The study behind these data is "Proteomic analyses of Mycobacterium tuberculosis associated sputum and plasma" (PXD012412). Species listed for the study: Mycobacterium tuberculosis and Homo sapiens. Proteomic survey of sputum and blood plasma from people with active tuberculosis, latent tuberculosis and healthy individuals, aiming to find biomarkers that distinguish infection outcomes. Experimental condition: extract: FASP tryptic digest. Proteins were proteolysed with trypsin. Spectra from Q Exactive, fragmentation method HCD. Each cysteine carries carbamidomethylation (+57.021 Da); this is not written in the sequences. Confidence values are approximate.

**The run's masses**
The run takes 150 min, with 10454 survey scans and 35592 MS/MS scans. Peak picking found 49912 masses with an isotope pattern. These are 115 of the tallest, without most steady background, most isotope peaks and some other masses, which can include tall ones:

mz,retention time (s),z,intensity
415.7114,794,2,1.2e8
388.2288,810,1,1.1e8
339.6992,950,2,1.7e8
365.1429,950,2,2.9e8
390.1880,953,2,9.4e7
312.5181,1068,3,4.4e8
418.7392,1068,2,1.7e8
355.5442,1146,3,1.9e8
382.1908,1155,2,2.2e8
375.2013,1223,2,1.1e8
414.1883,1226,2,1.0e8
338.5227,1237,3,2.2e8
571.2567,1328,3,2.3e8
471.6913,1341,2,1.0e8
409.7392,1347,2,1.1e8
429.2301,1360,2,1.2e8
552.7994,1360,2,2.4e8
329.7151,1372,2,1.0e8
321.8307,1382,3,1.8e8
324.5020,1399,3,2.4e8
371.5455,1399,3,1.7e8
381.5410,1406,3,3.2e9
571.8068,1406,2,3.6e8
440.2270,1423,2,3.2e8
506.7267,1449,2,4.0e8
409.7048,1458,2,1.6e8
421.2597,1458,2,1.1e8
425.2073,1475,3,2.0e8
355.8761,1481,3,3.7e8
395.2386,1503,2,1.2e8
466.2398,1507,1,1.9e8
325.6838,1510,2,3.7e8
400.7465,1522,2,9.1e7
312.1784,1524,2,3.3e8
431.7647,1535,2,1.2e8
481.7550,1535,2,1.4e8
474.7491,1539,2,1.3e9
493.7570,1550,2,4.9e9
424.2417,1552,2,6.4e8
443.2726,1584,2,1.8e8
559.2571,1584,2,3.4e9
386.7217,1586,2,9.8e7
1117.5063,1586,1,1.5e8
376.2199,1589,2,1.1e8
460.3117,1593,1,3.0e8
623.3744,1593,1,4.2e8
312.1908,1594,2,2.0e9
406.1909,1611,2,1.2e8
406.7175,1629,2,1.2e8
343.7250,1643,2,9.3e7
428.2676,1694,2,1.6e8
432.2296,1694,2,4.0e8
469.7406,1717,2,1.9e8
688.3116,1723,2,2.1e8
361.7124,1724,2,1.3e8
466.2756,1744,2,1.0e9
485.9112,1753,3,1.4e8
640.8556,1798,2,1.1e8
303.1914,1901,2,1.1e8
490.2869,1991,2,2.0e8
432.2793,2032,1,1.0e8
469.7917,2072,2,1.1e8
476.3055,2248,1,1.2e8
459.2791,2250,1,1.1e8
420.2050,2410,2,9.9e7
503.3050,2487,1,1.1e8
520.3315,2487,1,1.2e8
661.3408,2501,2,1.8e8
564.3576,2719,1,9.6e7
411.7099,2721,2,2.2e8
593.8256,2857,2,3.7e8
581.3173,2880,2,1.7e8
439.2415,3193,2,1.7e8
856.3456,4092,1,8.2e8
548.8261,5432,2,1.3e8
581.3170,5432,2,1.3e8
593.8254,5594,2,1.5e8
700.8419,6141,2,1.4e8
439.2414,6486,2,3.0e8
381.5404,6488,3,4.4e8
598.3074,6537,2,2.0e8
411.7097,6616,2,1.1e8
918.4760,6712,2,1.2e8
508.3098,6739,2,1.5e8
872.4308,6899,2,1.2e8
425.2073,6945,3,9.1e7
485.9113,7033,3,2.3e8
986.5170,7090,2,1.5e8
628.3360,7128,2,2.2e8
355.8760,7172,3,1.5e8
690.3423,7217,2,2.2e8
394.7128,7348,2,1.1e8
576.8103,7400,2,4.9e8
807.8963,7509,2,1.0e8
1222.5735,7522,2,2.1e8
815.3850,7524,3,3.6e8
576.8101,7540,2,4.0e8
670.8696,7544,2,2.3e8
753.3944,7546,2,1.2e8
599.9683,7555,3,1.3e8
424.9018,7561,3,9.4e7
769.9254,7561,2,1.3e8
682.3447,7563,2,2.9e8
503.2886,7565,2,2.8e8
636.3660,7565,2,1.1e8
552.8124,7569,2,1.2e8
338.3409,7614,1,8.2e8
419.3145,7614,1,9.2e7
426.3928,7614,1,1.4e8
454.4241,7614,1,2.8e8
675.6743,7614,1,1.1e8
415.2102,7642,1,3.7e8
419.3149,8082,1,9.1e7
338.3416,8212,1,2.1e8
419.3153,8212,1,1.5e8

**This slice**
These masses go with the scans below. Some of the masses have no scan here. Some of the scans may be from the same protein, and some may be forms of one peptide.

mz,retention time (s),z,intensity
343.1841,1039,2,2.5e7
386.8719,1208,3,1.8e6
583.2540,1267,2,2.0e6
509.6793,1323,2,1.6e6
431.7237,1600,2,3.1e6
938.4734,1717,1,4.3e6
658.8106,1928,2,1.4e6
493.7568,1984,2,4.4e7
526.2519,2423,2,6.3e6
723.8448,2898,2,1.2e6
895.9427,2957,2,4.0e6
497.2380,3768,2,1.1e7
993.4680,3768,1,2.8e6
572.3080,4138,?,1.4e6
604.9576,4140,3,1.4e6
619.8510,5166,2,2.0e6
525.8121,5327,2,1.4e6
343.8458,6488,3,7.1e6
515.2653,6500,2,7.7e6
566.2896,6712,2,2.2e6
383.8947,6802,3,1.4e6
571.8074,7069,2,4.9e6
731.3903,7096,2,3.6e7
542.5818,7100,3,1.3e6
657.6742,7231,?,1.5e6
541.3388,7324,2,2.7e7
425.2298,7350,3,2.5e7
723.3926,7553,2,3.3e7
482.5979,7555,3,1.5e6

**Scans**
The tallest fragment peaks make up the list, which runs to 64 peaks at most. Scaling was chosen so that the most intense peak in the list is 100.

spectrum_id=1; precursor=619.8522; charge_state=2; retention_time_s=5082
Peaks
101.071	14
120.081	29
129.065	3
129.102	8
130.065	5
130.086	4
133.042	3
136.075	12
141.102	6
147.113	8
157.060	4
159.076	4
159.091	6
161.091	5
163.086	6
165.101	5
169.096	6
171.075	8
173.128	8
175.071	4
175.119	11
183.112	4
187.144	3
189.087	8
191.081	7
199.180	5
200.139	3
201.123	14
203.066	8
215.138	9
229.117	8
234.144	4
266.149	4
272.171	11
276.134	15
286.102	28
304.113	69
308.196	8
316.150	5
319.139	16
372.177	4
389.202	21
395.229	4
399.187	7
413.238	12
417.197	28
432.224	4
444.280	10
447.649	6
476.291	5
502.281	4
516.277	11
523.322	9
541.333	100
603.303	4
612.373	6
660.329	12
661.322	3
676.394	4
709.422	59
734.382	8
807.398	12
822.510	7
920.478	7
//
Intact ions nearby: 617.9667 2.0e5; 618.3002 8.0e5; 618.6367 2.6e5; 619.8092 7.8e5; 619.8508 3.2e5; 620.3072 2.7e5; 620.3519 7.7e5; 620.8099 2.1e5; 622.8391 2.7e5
Proposed sequence: TSDLIPAPPLSK - confident, 99%
Assignments:
129.102 y1-H2O
130.086 y1-NH3
141.102 PA-CO internal
147.113 y1
161.091 a2
169.096 PA internal
171.075 b2-H2O
173.128 LS-CO internal
175.071 SD-CO internal
183.112 LS-H2O internal
189.087 b2
201.123 LS internal
203.066 SD internal
229.117 DL internal
234.144 y2
266.149 PAP internal
286.102 b3-H2O
304.113 b3
308.196 PPL internal
316.150 SDL internal
389.202 a4
395.229 PPLS internal
399.187 b4-H2O
417.197 b4
444.280 y4
523.322 y5-H2O
541.333 y5
612.373 y6
709.422 y7
822.510 y8

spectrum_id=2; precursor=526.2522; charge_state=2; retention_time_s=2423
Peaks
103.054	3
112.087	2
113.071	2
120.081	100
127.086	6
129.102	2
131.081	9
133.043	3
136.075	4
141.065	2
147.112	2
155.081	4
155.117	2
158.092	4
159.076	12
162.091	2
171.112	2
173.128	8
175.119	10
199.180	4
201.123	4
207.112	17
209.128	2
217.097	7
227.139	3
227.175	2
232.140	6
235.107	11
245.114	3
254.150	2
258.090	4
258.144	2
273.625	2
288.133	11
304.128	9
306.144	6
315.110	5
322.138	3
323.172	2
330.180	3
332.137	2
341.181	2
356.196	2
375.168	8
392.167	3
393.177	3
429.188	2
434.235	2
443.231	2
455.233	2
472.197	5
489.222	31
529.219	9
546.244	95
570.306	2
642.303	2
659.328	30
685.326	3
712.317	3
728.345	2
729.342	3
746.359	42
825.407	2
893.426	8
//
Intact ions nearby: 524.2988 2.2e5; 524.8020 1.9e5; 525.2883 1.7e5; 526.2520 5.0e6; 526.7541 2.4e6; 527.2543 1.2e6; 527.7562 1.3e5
Proposed sequence: no reliable match

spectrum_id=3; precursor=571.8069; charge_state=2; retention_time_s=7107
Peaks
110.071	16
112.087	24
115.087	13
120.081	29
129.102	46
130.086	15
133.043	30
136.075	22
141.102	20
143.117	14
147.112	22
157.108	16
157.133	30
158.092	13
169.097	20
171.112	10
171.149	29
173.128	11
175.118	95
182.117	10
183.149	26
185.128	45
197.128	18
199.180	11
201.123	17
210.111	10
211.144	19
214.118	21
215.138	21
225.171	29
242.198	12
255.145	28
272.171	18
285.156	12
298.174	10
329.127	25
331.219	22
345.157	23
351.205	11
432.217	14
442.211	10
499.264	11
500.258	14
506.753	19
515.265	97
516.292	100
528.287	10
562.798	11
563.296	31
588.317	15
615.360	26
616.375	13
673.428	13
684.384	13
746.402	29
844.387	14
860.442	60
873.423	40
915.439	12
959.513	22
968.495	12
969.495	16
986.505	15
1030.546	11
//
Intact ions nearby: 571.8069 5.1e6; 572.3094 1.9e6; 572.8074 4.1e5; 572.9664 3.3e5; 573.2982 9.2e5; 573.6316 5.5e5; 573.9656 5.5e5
Proposed sequence: no peptide assigned

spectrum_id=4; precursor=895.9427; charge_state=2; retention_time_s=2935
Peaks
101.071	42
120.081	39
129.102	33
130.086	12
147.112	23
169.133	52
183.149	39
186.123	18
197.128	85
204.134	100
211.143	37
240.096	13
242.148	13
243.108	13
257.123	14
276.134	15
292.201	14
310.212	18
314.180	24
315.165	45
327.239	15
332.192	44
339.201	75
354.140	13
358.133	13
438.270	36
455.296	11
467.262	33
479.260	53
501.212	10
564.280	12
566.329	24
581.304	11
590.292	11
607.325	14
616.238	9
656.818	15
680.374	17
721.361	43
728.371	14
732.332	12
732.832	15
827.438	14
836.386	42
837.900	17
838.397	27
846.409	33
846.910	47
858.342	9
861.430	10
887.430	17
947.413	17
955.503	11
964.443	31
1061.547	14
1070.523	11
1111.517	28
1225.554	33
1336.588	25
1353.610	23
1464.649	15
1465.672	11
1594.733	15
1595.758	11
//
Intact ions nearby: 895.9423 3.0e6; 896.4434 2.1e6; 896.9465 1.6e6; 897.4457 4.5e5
Proposed sequence: VPLQQNFQDNQFQGK - confident, 99%
Assignments:
101.071 imm. Q
120.081 imm. F
129.102 y1-H2O
130.086 y1-NH3
147.112 y1
169.133 a2
183.149 PL-CO internal
186.123 y2-H2O
197.128 b2
204.134 y2
211.143 PL internal
242.148 LQ internal
243.108 QN internal
257.123 QQ internal
276.134 FQ internal
292.201 b3-H2O
310.212 b3
314.180 y3-H2O
315.165 y3-NH3
332.192 y3
339.201 PLQ internal
358.133 QDN internal
438.270 b4
467.262 PLQQ internal
479.260 y4
566.329 b5
581.304 PLQQN internal
590.292 y5-NH3
680.374 b6
721.361 y6
728.371 PLQQNF internal
732.332 y12-H2O++
732.832 y12-NH3++
827.438 b7
836.386 y7
837.900 y14-NH3++
838.397 y14-NH3++ isotope
846.409 y14++
846.910 y14++ isotope
887.430 p-NH3++
947.413 y8-NH3
955.503 b8
964.443 y8
1070.523 b9
1111.517 y9
1225.554 y10
1336.588 y11-NH3
1353.610 y11
1464.649 y12-NH3

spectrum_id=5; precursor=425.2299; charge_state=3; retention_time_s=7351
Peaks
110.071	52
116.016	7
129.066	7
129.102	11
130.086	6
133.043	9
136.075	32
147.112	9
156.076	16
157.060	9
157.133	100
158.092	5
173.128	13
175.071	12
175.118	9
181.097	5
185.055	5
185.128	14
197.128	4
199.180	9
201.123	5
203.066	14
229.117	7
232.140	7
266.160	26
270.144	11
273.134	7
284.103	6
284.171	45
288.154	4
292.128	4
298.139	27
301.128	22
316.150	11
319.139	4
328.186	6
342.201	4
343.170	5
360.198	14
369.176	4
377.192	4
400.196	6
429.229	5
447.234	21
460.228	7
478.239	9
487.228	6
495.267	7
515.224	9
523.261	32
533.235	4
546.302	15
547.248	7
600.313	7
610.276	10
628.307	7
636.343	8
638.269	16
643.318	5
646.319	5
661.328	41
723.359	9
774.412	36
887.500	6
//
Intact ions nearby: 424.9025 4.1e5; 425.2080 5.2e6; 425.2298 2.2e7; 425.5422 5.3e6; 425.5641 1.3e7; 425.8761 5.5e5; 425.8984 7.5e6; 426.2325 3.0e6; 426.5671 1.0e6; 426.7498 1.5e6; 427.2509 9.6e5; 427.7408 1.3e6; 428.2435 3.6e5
Proposed sequence: EVASLDLVSQGR - fairly confident, 90%
Assignments:
158.092 y1-NH3
175.118 y1
201.123 a2
229.117 b2
232.140 y2
343.170 y3-NH3
360.198 y3
369.176 b4-H2O
447.234 y4
546.302 y5
774.412 y7
887.500 y8

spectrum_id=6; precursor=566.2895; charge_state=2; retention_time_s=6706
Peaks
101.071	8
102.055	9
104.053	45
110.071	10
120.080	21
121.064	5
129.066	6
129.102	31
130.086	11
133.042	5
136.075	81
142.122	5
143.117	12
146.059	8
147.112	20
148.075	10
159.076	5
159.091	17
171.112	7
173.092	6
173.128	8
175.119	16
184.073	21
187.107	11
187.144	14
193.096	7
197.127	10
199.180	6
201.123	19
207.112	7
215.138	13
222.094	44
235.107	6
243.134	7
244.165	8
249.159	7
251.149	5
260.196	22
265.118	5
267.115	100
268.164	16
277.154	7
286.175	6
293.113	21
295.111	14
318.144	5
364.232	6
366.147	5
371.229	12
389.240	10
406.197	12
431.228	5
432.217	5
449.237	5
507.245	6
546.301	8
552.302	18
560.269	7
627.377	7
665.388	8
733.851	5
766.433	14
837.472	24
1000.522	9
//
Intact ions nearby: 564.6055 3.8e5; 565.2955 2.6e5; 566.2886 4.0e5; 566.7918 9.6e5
Proposed sequence: MYATIYELK - confident, 99%
Assignments:
102.055 imm. E
104.053 imm. M
129.102 y1-H2O
130.086 y1-NH3
136.075 imm. Y
147.112 y1
173.092 AT internal
187.144 TI-CO internal
197.127 TI-H2O internal
207.112 YA-CO internal
215.138 TI internal
235.107 YA internal
243.134 EL internal
249.159 IY-CO internal
260.196 y2
265.118 YE-CO internal
267.115 a2
268.164 ATI-H2O internal
277.154 IY internal
286.175 ATI internal
293.113 YE internal
295.111 b2
366.147 b3
371.229 y3-H2O
389.240 y3
406.197 IYE internal
449.237 YATI internal
507.245 TIYE internal
552.302 y4
665.388 y5
766.433 y6
837.472 y7

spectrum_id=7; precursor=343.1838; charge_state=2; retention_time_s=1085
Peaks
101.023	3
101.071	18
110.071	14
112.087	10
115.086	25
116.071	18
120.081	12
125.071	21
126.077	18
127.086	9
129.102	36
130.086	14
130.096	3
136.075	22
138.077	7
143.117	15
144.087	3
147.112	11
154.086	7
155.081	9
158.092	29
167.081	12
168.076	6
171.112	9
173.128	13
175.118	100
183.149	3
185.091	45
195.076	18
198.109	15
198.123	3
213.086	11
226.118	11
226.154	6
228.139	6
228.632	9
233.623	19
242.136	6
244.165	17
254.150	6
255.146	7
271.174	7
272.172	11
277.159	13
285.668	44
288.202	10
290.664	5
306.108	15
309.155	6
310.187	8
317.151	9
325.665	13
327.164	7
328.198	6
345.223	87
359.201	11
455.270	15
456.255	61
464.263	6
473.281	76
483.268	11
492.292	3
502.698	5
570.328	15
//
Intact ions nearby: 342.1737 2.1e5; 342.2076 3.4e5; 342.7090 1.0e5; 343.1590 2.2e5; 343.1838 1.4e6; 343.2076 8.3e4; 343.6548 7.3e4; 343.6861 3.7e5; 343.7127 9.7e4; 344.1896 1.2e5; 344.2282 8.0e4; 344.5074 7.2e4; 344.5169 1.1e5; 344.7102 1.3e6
Proposed sequence: TAGSPPR - leaning, 65%; anything else - doubtful, 35%
Assignments:
112.087 imm. R-NH3
155.081 b2-H2O
158.092 y1-NH3
175.118 y1
228.632 y4++
255.146 y2-NH3
272.172 y2
456.255 y4

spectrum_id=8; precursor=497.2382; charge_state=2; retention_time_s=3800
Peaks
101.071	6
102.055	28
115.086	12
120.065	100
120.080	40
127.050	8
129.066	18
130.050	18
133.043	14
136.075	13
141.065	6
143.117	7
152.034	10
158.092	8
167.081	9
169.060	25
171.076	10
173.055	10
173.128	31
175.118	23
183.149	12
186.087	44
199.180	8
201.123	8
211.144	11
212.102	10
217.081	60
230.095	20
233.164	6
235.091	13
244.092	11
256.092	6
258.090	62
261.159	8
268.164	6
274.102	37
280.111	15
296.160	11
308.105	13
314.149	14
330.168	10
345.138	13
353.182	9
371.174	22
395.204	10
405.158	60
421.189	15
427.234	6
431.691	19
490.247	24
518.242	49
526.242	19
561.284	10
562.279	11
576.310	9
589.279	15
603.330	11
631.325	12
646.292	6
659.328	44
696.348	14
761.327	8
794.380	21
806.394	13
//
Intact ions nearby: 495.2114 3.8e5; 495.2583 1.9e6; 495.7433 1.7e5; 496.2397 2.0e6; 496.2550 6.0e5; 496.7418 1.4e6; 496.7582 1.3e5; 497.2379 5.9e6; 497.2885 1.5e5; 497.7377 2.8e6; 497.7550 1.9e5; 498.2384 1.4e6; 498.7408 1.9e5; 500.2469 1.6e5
Proposed sequence: IPCFLAGDT - confident, 99%
Assignments:
102.055 y1-H2O
120.065 y1
120.080 imm. F
133.043 imm. C(cam)
183.149 a2
211.144 b2
217.081 y2-H2O
235.091 y2
244.092 AGD internal
274.102 y3-H2O
345.138 y4-H2O
371.174 b3
405.158 PCF internal
421.189 CFL internal
490.247 a4
518.242 b4
589.279 PCFLA internal
603.330 a5
631.325 b5

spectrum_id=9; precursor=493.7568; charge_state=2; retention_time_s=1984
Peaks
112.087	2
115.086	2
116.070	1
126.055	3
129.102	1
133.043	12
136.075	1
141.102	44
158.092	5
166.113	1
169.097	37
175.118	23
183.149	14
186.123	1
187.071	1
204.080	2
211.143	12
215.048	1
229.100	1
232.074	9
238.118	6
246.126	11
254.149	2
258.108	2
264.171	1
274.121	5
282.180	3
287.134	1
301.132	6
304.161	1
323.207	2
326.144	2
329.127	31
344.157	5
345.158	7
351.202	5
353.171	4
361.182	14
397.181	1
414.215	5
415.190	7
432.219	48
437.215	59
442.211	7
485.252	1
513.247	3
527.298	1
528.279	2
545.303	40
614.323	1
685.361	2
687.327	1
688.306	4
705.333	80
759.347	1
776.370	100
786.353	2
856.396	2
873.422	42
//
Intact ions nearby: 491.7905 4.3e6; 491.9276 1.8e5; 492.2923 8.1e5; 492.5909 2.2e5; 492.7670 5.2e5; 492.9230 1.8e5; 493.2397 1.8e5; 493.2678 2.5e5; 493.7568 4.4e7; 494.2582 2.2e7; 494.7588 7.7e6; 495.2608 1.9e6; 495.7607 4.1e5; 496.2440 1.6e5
Proposed sequence: IPACIAGER - confident, 99%
Assignments:
112.087 imm. R-NH3
133.043 imm. C(cam)
141.102 PA-CO internal
158.092 y1-NH3
169.097 PA internal
175.118 y1
183.149 a2
187.071 GE internal
204.080 AC-CO internal
211.143 b2
232.074 AC internal
246.126 CI-CO internal
258.108 AGE internal
264.171 b3-H2O
274.121 CI internal
282.180 b3
287.134 y2-NH3
304.161 y2
329.127 PAC internal
344.157 y3-NH3
345.158 ACI internal
353.171 y6++
361.182 y3
414.215 a4
415.190 y4-NH3
432.219 y4
437.215 y8++
442.211 b4
513.247 PACIA internal
527.298 y5-H2O
528.279 y5-NH3
545.303 y5
687.327 y6-H2O
688.306 y6-NH3
705.333 y6
759.347 y7-NH3
776.370 y7
856.396 y8-NH3
873.422 y8

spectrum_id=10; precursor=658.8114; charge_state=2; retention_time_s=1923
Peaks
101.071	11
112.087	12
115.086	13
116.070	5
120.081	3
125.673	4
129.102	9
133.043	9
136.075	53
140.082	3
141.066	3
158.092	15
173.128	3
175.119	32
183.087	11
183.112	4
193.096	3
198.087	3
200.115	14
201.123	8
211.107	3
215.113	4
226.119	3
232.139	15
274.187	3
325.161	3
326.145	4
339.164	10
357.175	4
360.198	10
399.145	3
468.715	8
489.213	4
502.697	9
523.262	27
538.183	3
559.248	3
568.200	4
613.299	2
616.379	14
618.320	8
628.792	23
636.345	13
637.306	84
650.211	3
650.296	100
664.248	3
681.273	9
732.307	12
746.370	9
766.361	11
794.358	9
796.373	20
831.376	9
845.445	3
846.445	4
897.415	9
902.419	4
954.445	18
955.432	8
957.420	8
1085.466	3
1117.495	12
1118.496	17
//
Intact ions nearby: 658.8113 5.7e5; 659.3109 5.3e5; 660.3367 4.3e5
Proposed sequence: (+43.01)-RYGTCIYQGR - fairly confident, 90%
Assignments:
101.071 imm. Q
112.087 imm. R-NH3
133.043 imm. C(cam)
136.075 imm. Y
158.092 y1-NH3
175.119 y1
200.115 b1
215.113 y2-NH3
232.139 y2
360.198 y3
468.715 y8-H2O++
523.262 y4
559.248 y9++
636.345 y5
650.296 p-NH3++
664.248 b5-NH3
681.273 b5
766.361 a6
794.358 b6
796.373 y6
897.415 y7
954.445 y8
957.420 b7
1085.466 b8
1117.495 y9
1118.496 y9 isotope

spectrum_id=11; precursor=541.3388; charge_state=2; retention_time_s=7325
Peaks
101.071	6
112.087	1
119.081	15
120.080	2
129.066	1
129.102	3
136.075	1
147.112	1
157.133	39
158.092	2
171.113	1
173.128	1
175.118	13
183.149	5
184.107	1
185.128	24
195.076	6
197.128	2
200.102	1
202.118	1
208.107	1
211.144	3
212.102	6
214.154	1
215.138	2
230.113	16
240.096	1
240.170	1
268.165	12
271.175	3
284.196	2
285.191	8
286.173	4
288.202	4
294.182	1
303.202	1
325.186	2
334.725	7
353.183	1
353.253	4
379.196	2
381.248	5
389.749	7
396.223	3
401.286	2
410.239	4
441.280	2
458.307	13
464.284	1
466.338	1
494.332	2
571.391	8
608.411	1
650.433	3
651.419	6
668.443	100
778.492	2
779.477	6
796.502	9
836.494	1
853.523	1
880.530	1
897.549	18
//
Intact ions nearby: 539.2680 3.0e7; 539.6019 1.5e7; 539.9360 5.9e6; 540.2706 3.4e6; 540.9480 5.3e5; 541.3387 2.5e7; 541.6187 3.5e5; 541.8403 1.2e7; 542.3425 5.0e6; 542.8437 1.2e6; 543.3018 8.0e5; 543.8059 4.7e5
Proposed sequence: ALTQPLGLLR - confident, 99%
Assignments:
101.071 imm. Q
112.087 imm. R-NH3
157.133 a2
158.092 y1-NH3
171.113 LG internal
175.118 y1
183.149 PL-CO internal
185.128 b2
197.128 LT-H2O internal
202.118 TQ-CO internal
211.144 PL internal
212.102 TQ-H2O internal
215.138 LT internal
230.113 TQ internal
268.165 b3-H2O
271.175 y2-NH3
284.196 LGL internal
286.173 b3
288.202 y2
334.725 y6++
381.248 PLGL internal
396.223 b4-H2O
401.286 y3
441.280 y4-NH3
458.307 y4
494.332 PLGLL internal
571.391 y5
651.419 y6-NH3
668.443 y6
779.477 y7-NH3
796.502 y7
880.530 y8-NH3
897.549 y8

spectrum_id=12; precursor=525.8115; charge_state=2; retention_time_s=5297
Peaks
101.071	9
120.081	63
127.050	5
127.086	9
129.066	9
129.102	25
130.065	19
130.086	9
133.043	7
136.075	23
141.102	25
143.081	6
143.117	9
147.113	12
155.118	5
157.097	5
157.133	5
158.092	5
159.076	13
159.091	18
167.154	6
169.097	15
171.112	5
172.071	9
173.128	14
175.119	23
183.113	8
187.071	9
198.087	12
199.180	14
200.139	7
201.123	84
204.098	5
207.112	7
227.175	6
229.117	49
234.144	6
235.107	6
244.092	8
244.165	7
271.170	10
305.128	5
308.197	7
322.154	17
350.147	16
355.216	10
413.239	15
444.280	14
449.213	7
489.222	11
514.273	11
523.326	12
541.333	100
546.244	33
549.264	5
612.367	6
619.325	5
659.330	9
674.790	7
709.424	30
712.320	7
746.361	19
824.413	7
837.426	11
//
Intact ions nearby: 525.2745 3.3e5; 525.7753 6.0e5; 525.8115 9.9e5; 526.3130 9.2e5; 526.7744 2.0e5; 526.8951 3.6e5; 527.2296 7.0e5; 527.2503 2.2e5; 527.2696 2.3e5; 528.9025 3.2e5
Against scan 1, this peptide measures about 188.08 Da lighter. Shared peaks include that scan's y1, y2, y4, y5, y6 and y7. Shifted by that mass: that scan's b4 to 229.117 (b2 here).
Proposed sequence: DLIPAPPLSK - confident, 99%
Assignments:
129.102 y1-H2O
130.086 y1-NH3
147.113 y1
201.123 a2
229.117 b2
234.144 y2
271.170 y5++
308.197 PPL internal
355.216 y7++
444.280 y4
523.326 y5-H2O
541.333 y5
612.367 y6
709.424 y7

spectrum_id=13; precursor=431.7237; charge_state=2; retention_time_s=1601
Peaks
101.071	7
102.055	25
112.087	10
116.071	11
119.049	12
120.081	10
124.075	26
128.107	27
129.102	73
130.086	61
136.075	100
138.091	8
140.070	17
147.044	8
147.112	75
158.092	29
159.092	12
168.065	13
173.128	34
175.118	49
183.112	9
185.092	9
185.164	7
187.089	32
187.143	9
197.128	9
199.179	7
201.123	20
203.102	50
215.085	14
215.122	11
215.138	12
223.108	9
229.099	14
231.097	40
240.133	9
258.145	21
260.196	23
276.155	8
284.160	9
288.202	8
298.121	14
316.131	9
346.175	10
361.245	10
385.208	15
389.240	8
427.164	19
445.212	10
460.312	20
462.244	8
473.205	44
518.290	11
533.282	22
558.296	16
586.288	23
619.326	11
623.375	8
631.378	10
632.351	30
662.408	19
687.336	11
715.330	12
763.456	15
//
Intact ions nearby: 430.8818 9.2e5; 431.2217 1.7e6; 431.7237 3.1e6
Proposed sequence: TEVAWTR - fairly confident, 95%
Assignments:
102.055 imm. E
112.087 imm. R-NH3
158.092 y1-NH3
159.092 imm. W
175.118 y1
203.102 a2
231.097 b2
462.244 y3
533.282 y4
632.351 y5

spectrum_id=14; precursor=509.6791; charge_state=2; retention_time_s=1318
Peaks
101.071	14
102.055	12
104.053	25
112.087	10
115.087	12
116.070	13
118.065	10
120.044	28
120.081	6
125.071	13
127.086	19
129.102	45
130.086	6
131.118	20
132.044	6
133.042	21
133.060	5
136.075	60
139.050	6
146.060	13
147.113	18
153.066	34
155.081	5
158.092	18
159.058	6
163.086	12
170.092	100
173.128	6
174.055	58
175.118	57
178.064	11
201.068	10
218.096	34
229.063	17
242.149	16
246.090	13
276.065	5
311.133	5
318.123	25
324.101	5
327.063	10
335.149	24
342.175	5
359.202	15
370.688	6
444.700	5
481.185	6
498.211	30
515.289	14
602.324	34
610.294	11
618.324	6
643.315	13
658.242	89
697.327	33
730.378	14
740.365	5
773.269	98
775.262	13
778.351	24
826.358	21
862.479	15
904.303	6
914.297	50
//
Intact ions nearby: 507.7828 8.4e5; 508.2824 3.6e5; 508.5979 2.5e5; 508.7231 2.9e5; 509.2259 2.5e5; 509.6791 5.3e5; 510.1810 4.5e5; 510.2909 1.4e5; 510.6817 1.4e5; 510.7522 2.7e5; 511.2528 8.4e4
Proposed sequence: NMDCYCR - confident, 99%
Assignments:
104.053 imm. M
112.087 imm. R-NH3
133.042 imm. C(cam)
136.075 imm. Y
158.092 y1-NH3
175.118 y1
218.096 a2
229.063 b2-NH3
246.090 b2
318.123 y2-NH3
335.149 y2
481.185 y3-NH3
498.211 y3
658.242 y4
773.269 y5
904.303 y6

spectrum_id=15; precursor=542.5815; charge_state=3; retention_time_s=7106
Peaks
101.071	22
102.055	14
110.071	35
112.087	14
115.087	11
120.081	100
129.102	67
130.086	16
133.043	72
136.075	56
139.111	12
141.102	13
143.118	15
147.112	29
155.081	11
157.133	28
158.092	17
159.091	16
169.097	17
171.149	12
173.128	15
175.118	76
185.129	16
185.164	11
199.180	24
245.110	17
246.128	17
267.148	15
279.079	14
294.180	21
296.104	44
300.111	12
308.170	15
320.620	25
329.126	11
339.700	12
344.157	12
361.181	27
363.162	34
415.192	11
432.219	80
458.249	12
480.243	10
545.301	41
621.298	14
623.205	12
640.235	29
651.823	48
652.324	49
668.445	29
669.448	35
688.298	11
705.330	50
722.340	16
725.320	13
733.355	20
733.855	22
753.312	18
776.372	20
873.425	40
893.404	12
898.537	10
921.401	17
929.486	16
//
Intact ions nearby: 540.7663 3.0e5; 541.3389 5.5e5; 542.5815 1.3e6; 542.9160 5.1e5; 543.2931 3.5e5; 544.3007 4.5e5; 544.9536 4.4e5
Against scan 9, this peptide measures about 639.22 Da heavier. Recurring here: scan 9's y1, y3, y4, y5, y6, y7 and y8. Moved by the same mass: scan 9's b3 to 921.401 (b7 here).
Proposed sequence: CYCRIPACIAGER - confident, 99%
Assignments:
102.055 imm. E
112.087 imm. R-NH3
133.043 a1
136.075 imm. Y
141.102 PA-CO internal
157.133 IA-CO internal
158.092 y1-NH3
169.097 PA internal
175.118 y1
185.129 IA internal
296.104 a2
320.620 b4++
329.126 PAC internal
344.157 y3-NH3
361.181 y3
415.192 y4-NH3
432.219 y4
545.301 y5
623.205 b4-NH3
640.235 b4
651.823 y11++
652.324 y11++ isotope
688.298 y6-NH3
705.330 y6
725.320 a5
733.355 y12++
733.855 y12++ isotope
753.312 b5
776.372 y7
873.425 y8
893.404 a7
921.401 b7

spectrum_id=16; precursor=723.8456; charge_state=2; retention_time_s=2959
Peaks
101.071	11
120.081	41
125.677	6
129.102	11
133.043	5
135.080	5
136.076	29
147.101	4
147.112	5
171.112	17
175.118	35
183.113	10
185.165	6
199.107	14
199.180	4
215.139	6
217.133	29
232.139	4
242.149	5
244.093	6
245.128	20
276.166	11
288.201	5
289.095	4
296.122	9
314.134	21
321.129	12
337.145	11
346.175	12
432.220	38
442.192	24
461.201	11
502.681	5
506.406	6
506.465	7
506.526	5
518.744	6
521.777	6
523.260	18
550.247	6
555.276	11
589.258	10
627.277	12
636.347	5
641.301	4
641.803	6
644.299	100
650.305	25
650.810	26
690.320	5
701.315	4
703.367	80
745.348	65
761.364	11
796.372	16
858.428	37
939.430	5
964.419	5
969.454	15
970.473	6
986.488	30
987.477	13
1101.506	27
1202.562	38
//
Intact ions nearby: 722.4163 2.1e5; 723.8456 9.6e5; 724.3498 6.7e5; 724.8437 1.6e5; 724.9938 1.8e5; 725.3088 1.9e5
Proposed sequence: FPTDQLTPDQER - confident, 99%
Assignments:
101.071 imm. Q
120.081 imm. F
171.112 PT-CO internal
175.118 y1
199.107 PT internal
215.139 LT internal
217.133 a2
242.149 QL internal
244.093 DQ internal
245.128 b2
296.122 PTD-H2O internal
314.134 PTD internal
346.175 b3
432.220 y3
442.192 PTDQ internal
461.201 b4
555.276 PTDQL internal
589.258 b5
627.277 y5-NH3
641.301 y11-H2O++
641.803 y11-NH3++
644.299 y5
650.305 y11++
650.810 y11++ isotope
745.348 y6
858.428 y7
969.454 y8-NH3
986.488 y8
1101.506 y9
1202.562 y10

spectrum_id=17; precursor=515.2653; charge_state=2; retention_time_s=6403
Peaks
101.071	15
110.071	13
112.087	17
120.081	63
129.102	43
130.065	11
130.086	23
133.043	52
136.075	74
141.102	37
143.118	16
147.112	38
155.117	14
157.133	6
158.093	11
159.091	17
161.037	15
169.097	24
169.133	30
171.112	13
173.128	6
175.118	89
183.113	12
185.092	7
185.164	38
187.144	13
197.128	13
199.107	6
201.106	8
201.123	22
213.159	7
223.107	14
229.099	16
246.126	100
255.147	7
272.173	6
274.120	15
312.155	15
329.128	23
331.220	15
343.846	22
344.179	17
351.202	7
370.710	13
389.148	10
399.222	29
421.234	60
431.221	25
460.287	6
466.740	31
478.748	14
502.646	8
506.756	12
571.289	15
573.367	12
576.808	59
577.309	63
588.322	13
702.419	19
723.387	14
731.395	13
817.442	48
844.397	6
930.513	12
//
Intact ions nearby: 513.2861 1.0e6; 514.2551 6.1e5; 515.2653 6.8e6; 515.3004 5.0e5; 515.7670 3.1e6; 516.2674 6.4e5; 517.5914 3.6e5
Proposed sequence: PACIAGERR - confident, 99%
Assignments:
112.087 imm. R-NH3
133.043 imm. C(cam)
141.102 a2
158.093 y1-NH3
169.097 b2
175.118 y1
329.128 b3
331.220 y2
351.202 y6++
431.221 y7++
466.740 y8++
506.756 p-NH3++
571.289 y5-NH3
588.322 y5

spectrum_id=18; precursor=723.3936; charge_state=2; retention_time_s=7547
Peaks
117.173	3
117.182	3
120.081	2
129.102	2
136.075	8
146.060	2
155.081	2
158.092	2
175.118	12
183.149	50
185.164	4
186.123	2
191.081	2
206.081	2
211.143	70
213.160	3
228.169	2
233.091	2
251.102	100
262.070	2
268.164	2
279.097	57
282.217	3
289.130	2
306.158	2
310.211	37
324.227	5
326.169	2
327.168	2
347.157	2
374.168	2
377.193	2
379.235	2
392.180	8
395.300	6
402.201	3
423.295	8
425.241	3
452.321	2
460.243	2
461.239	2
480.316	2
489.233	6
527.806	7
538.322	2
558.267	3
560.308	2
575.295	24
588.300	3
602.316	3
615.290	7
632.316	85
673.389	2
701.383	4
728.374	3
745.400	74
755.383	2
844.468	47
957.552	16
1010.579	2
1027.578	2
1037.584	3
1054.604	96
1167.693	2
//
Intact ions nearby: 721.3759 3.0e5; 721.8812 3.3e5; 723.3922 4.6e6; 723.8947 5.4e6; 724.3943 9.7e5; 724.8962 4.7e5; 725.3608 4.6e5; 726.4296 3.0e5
Proposed sequence: DYLPLVLGPTAMR - confident, 99%
Assignments:
136.075 imm. Y
155.081 GP internal
158.092 y1-NH3
175.118 y1
183.149 LP-CO internal
185.164 LV-CO internal
211.143 LP internal
213.160 LV internal
251.102 a2
268.164 LGP internal
279.097 b2
289.130 y2-NH3
306.158 y2
310.211 PLV internal
324.227 LPL internal
327.168 GPTA internal
374.168 b3-H2O
377.193 y3
392.180 b3
423.295 LPLV internal
461.239 a4
480.316 PLVLG internal
489.233 b4
527.806 y10++
558.267 y5-NH3
575.295 y5
602.316 b5
615.290 y6-NH3
632.316 y6
673.389 a6
701.383 b6
728.374 y7-NH3
745.400 y7
844.468 y8
957.552 y9
1037.584 y10-NH3
1054.604 y10
1167.693 y11

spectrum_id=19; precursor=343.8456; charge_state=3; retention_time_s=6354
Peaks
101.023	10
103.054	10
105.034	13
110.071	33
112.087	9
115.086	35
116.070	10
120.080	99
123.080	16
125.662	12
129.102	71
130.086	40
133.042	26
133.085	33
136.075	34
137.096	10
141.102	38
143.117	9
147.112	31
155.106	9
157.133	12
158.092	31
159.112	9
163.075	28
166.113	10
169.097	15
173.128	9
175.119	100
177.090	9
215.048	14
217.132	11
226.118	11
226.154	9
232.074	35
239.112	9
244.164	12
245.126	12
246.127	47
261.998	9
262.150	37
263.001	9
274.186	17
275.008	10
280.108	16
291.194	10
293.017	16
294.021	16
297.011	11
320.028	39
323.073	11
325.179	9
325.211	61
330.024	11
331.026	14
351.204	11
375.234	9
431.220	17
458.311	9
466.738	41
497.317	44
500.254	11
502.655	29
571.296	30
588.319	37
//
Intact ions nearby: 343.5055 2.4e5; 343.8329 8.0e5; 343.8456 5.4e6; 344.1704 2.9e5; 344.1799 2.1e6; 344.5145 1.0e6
Same neutral mass as scan 17, at another charge. Recurring here: that scan's b2, y1, y5, y6++, y7++ and y8++.
Proposed sequence: PACIAGERR - confident, 99%
Assignments:
112.087 imm. R-NH3
133.042 imm. C(cam)
141.102 a2
158.092 y1-NH3
166.113 y2++
169.097 b2
175.119 y1
351.204 y6++
431.220 y7++
466.738 y8++
500.254 y4-NH3
571.296 y5-NH3
588.319 y5

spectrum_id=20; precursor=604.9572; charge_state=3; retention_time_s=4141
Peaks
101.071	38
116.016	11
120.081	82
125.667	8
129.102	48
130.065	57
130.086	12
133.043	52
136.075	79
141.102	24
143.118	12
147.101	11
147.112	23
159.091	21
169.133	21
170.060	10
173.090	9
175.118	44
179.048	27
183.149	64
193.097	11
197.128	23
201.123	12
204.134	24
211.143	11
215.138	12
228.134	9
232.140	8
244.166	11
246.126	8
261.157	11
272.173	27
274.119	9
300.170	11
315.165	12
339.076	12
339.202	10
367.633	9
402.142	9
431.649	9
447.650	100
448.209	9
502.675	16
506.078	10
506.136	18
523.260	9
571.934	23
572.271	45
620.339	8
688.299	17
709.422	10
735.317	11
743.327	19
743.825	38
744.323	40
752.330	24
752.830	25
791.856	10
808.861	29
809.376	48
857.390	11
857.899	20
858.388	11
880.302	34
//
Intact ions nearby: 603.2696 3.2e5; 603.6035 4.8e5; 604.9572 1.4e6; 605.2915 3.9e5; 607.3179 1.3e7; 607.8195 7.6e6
Compared with scan 4, this peptide measures about 21.98 Da heavier. Recurring here: scan 4's b2, y1 and y2. Shifted by that mass, divided by the ion's charge: that scan's y14++ to 857.390.
Proposed sequence: VPLQQNFQDNQFQGK with a sodium ion in place of a proton (+21.982 Da) (unlocalised) - fairly confident, 90%
Assignments:
101.071 imm. Q
120.081 imm. F
129.102 y1-H2O
130.086 y1-NH3
147.112 y1
169.133 a2
197.128 b2
204.134 y2
315.165 y3-NH3
339.202 PLQ internal
571.934 y14+++
572.271 y14+++ isotope
688.299 y11++
743.327 y12-H2O++
743.825 y12-NH3++
744.323 y12-NH3++ isotope
752.330 y12++
752.830 y12++ isotope
808.861 y13++
857.390 y14++
857.899 y14++ isotope

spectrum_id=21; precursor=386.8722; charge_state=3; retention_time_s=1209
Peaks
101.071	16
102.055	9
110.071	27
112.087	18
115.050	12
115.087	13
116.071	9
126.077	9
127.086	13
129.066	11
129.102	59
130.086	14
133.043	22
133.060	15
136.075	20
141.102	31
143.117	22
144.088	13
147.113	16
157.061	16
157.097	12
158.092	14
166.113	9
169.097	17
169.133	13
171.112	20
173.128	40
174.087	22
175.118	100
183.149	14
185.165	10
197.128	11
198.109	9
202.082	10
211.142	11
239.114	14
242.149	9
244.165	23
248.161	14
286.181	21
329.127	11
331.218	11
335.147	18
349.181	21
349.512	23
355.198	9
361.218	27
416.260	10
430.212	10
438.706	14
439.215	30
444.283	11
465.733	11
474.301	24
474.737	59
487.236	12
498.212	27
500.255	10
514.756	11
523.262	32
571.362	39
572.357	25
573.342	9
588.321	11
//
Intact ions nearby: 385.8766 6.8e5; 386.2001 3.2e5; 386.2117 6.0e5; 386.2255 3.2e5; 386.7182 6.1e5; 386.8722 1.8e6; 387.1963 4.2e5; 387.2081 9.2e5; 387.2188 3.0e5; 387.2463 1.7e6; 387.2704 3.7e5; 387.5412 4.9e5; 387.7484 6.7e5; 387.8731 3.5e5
Proposed sequence: unknown

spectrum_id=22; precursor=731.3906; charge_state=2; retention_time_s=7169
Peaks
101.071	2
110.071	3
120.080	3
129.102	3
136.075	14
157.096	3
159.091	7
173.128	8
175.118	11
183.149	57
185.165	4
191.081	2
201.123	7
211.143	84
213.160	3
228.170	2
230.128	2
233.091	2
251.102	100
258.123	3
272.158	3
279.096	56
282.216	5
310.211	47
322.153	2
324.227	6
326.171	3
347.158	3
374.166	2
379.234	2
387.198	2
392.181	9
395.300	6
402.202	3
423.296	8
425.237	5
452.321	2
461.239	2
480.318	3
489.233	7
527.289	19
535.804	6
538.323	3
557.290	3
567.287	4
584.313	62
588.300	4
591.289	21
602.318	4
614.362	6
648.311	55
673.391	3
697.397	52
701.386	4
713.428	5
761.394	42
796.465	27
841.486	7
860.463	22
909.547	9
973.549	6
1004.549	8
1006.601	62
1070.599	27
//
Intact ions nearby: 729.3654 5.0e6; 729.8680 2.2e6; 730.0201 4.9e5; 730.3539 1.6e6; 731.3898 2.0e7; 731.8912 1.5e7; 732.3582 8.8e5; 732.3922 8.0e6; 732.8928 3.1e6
Compared with scan 18, this peptide measures about 15.99 Da heavier. Recurring here: that scan's b2, b3, b4, b5, b6 and y1. Shifted by that mass: scan 18's y2 to 322.153, y5 to 591.289, y6 to 648.311, y7 to 761.394, y8 to 860.463.
Proposed sequence: DYLPLVLGPTAM(+15.99)R - confident, 99%
Assignments:
136.075 imm. Y
175.118 y1
183.149 LP-CO internal
185.165 LV-CO internal
211.143 LP internal
213.160 LV internal
251.102 a2
279.096 b2
310.211 PLV internal
322.153 y2
324.227 LPL internal
374.166 b3-H2O
392.181 b3
423.296 LPLV internal
461.239 a4
480.318 PLVLG internal
489.233 b4
527.289 y10-NH3++
535.804 y10++
584.313 y6-CH4SO
591.289 y5
602.318 b5
648.311 y6
673.391 a6
697.397 y7-CH4SO
701.386 b6
761.394 y7
796.465 b7-H2O
860.463 y8
909.547 y9-CH4SO
973.549 y9
1006.601 y10-CH4SO
1070.599 y10

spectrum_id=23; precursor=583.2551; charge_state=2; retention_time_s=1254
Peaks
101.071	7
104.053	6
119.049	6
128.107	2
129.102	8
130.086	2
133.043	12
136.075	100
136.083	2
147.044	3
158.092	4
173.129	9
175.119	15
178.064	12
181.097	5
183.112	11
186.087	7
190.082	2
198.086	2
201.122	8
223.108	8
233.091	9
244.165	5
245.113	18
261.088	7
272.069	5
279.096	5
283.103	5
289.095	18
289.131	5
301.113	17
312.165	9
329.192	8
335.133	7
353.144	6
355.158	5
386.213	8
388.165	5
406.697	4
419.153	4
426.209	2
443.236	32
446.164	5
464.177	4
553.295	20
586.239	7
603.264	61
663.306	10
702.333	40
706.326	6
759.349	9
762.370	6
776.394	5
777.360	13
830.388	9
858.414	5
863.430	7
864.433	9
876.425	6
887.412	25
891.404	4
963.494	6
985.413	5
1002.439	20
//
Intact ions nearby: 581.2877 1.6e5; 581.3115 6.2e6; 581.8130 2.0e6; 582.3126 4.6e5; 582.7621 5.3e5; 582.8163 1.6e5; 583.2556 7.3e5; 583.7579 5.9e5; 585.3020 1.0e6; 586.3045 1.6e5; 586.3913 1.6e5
Proposed sequence: YN(+0.98)GQVCGGPGR - confident, 99%
Assignments:
101.071 imm. Q
133.043 imm. C(cam)
136.075 imm. Y
158.092 y1-NH3
175.119 y1
186.087 GQ internal
261.088 b2-H2O
279.096 b2
301.113 N(+0.98)GQ internal
312.165 y3-NH3
329.192 y3
386.213 y4
388.165 QVC internal
426.209 y5-NH3
443.236 y5
446.164 b4-H2O
464.177 b4
586.239 y6-NH3
603.264 y6
702.333 y7
830.388 y8
887.412 y9
985.413 y10-NH3
1002.439 y10

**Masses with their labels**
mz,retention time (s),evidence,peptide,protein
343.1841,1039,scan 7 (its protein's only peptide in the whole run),TAGSPPR (uncertain),"EDNRB, if the peptide is right (rests on one peptide)"
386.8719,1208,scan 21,unlabelled,-
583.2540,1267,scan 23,YN(+0.98)GQVCGGPGR,ITGB2
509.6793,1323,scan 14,NMDCYCR,DEFA3
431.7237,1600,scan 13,TEVAWTR,MYADM
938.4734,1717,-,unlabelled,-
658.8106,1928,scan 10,(+43.01)-RYGTCIYQGR,DEFA3 (or a close relative)
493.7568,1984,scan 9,IPACIAGER,DEFA3 (or a close relative)
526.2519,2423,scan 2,unlabelled,-
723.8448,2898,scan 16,FPTDQLTPDQER,MPO
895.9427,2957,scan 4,VPLQQNFQDNQFQGK,LCN2
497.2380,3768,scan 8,IPCFLAGDT,MPO (or a close relative)
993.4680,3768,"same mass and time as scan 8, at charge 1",IPCFLAGDT,MPO (or a close relative)
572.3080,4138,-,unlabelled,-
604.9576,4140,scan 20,VPLQQNFQDNQFQGK + a sodium ion in place of a proton (+21.982 Da) (site open),LCN2
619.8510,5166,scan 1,TSDLIPAPPLSK,LCN2
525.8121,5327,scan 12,DLIPAPPLSK,LCN2
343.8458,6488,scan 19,PACIAGERR,DEFA3 (or a close relative)
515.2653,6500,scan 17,PACIAGERR,DEFA3 (or a close relative)
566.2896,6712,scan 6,MYATIYELK,LCN2
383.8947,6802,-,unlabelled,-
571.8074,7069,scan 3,unlabelled,-
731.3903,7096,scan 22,DYLPLVLGPTAM(+15.99)R,MPO
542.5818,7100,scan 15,CYCRIPACIAGER,DEFA3 (or a close relative)
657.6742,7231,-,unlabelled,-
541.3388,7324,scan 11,ALTQPLGLLR,MYADM
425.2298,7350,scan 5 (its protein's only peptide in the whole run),EVASLDLVSQGR,Conserved protein (I6XG43) (rests on one peptide)
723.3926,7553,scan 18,DYLPLVLGPTAMR,MPO
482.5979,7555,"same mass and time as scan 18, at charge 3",DYLPLVLGPTAMR,MPO

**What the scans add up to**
- Scans 1, 4, 6, 12 and 20: 4 peptides of Neutrophil gelatinase-associated lipocalin (LCN2, P80188). These scans cover residues 24-50 and 71-79 of its 198 residues.
- Scans 8, 16, 18 and 22: 3 peptides of Myeloperoxidase (MPO, P05164). These scans cover residues 237-248, 396-404 and 461-473 of its 745 residues. 1 of the peptides could also come from a close relative.
- Scans 9, 10, 14, 15, 17 and 19: 5 peptides of Neutrophil defensin 3 (DEFA3, P59666). These scans cover residues 63-88 of its 94 residues. 4 of the peptides could also come from a close relative.
- Scans 11 and 13: 2 peptides of Myeloid-associated differentiation marker (MYADM, Q96S97). These scans cover residues 31-40 and 153-159 of its 322 residues.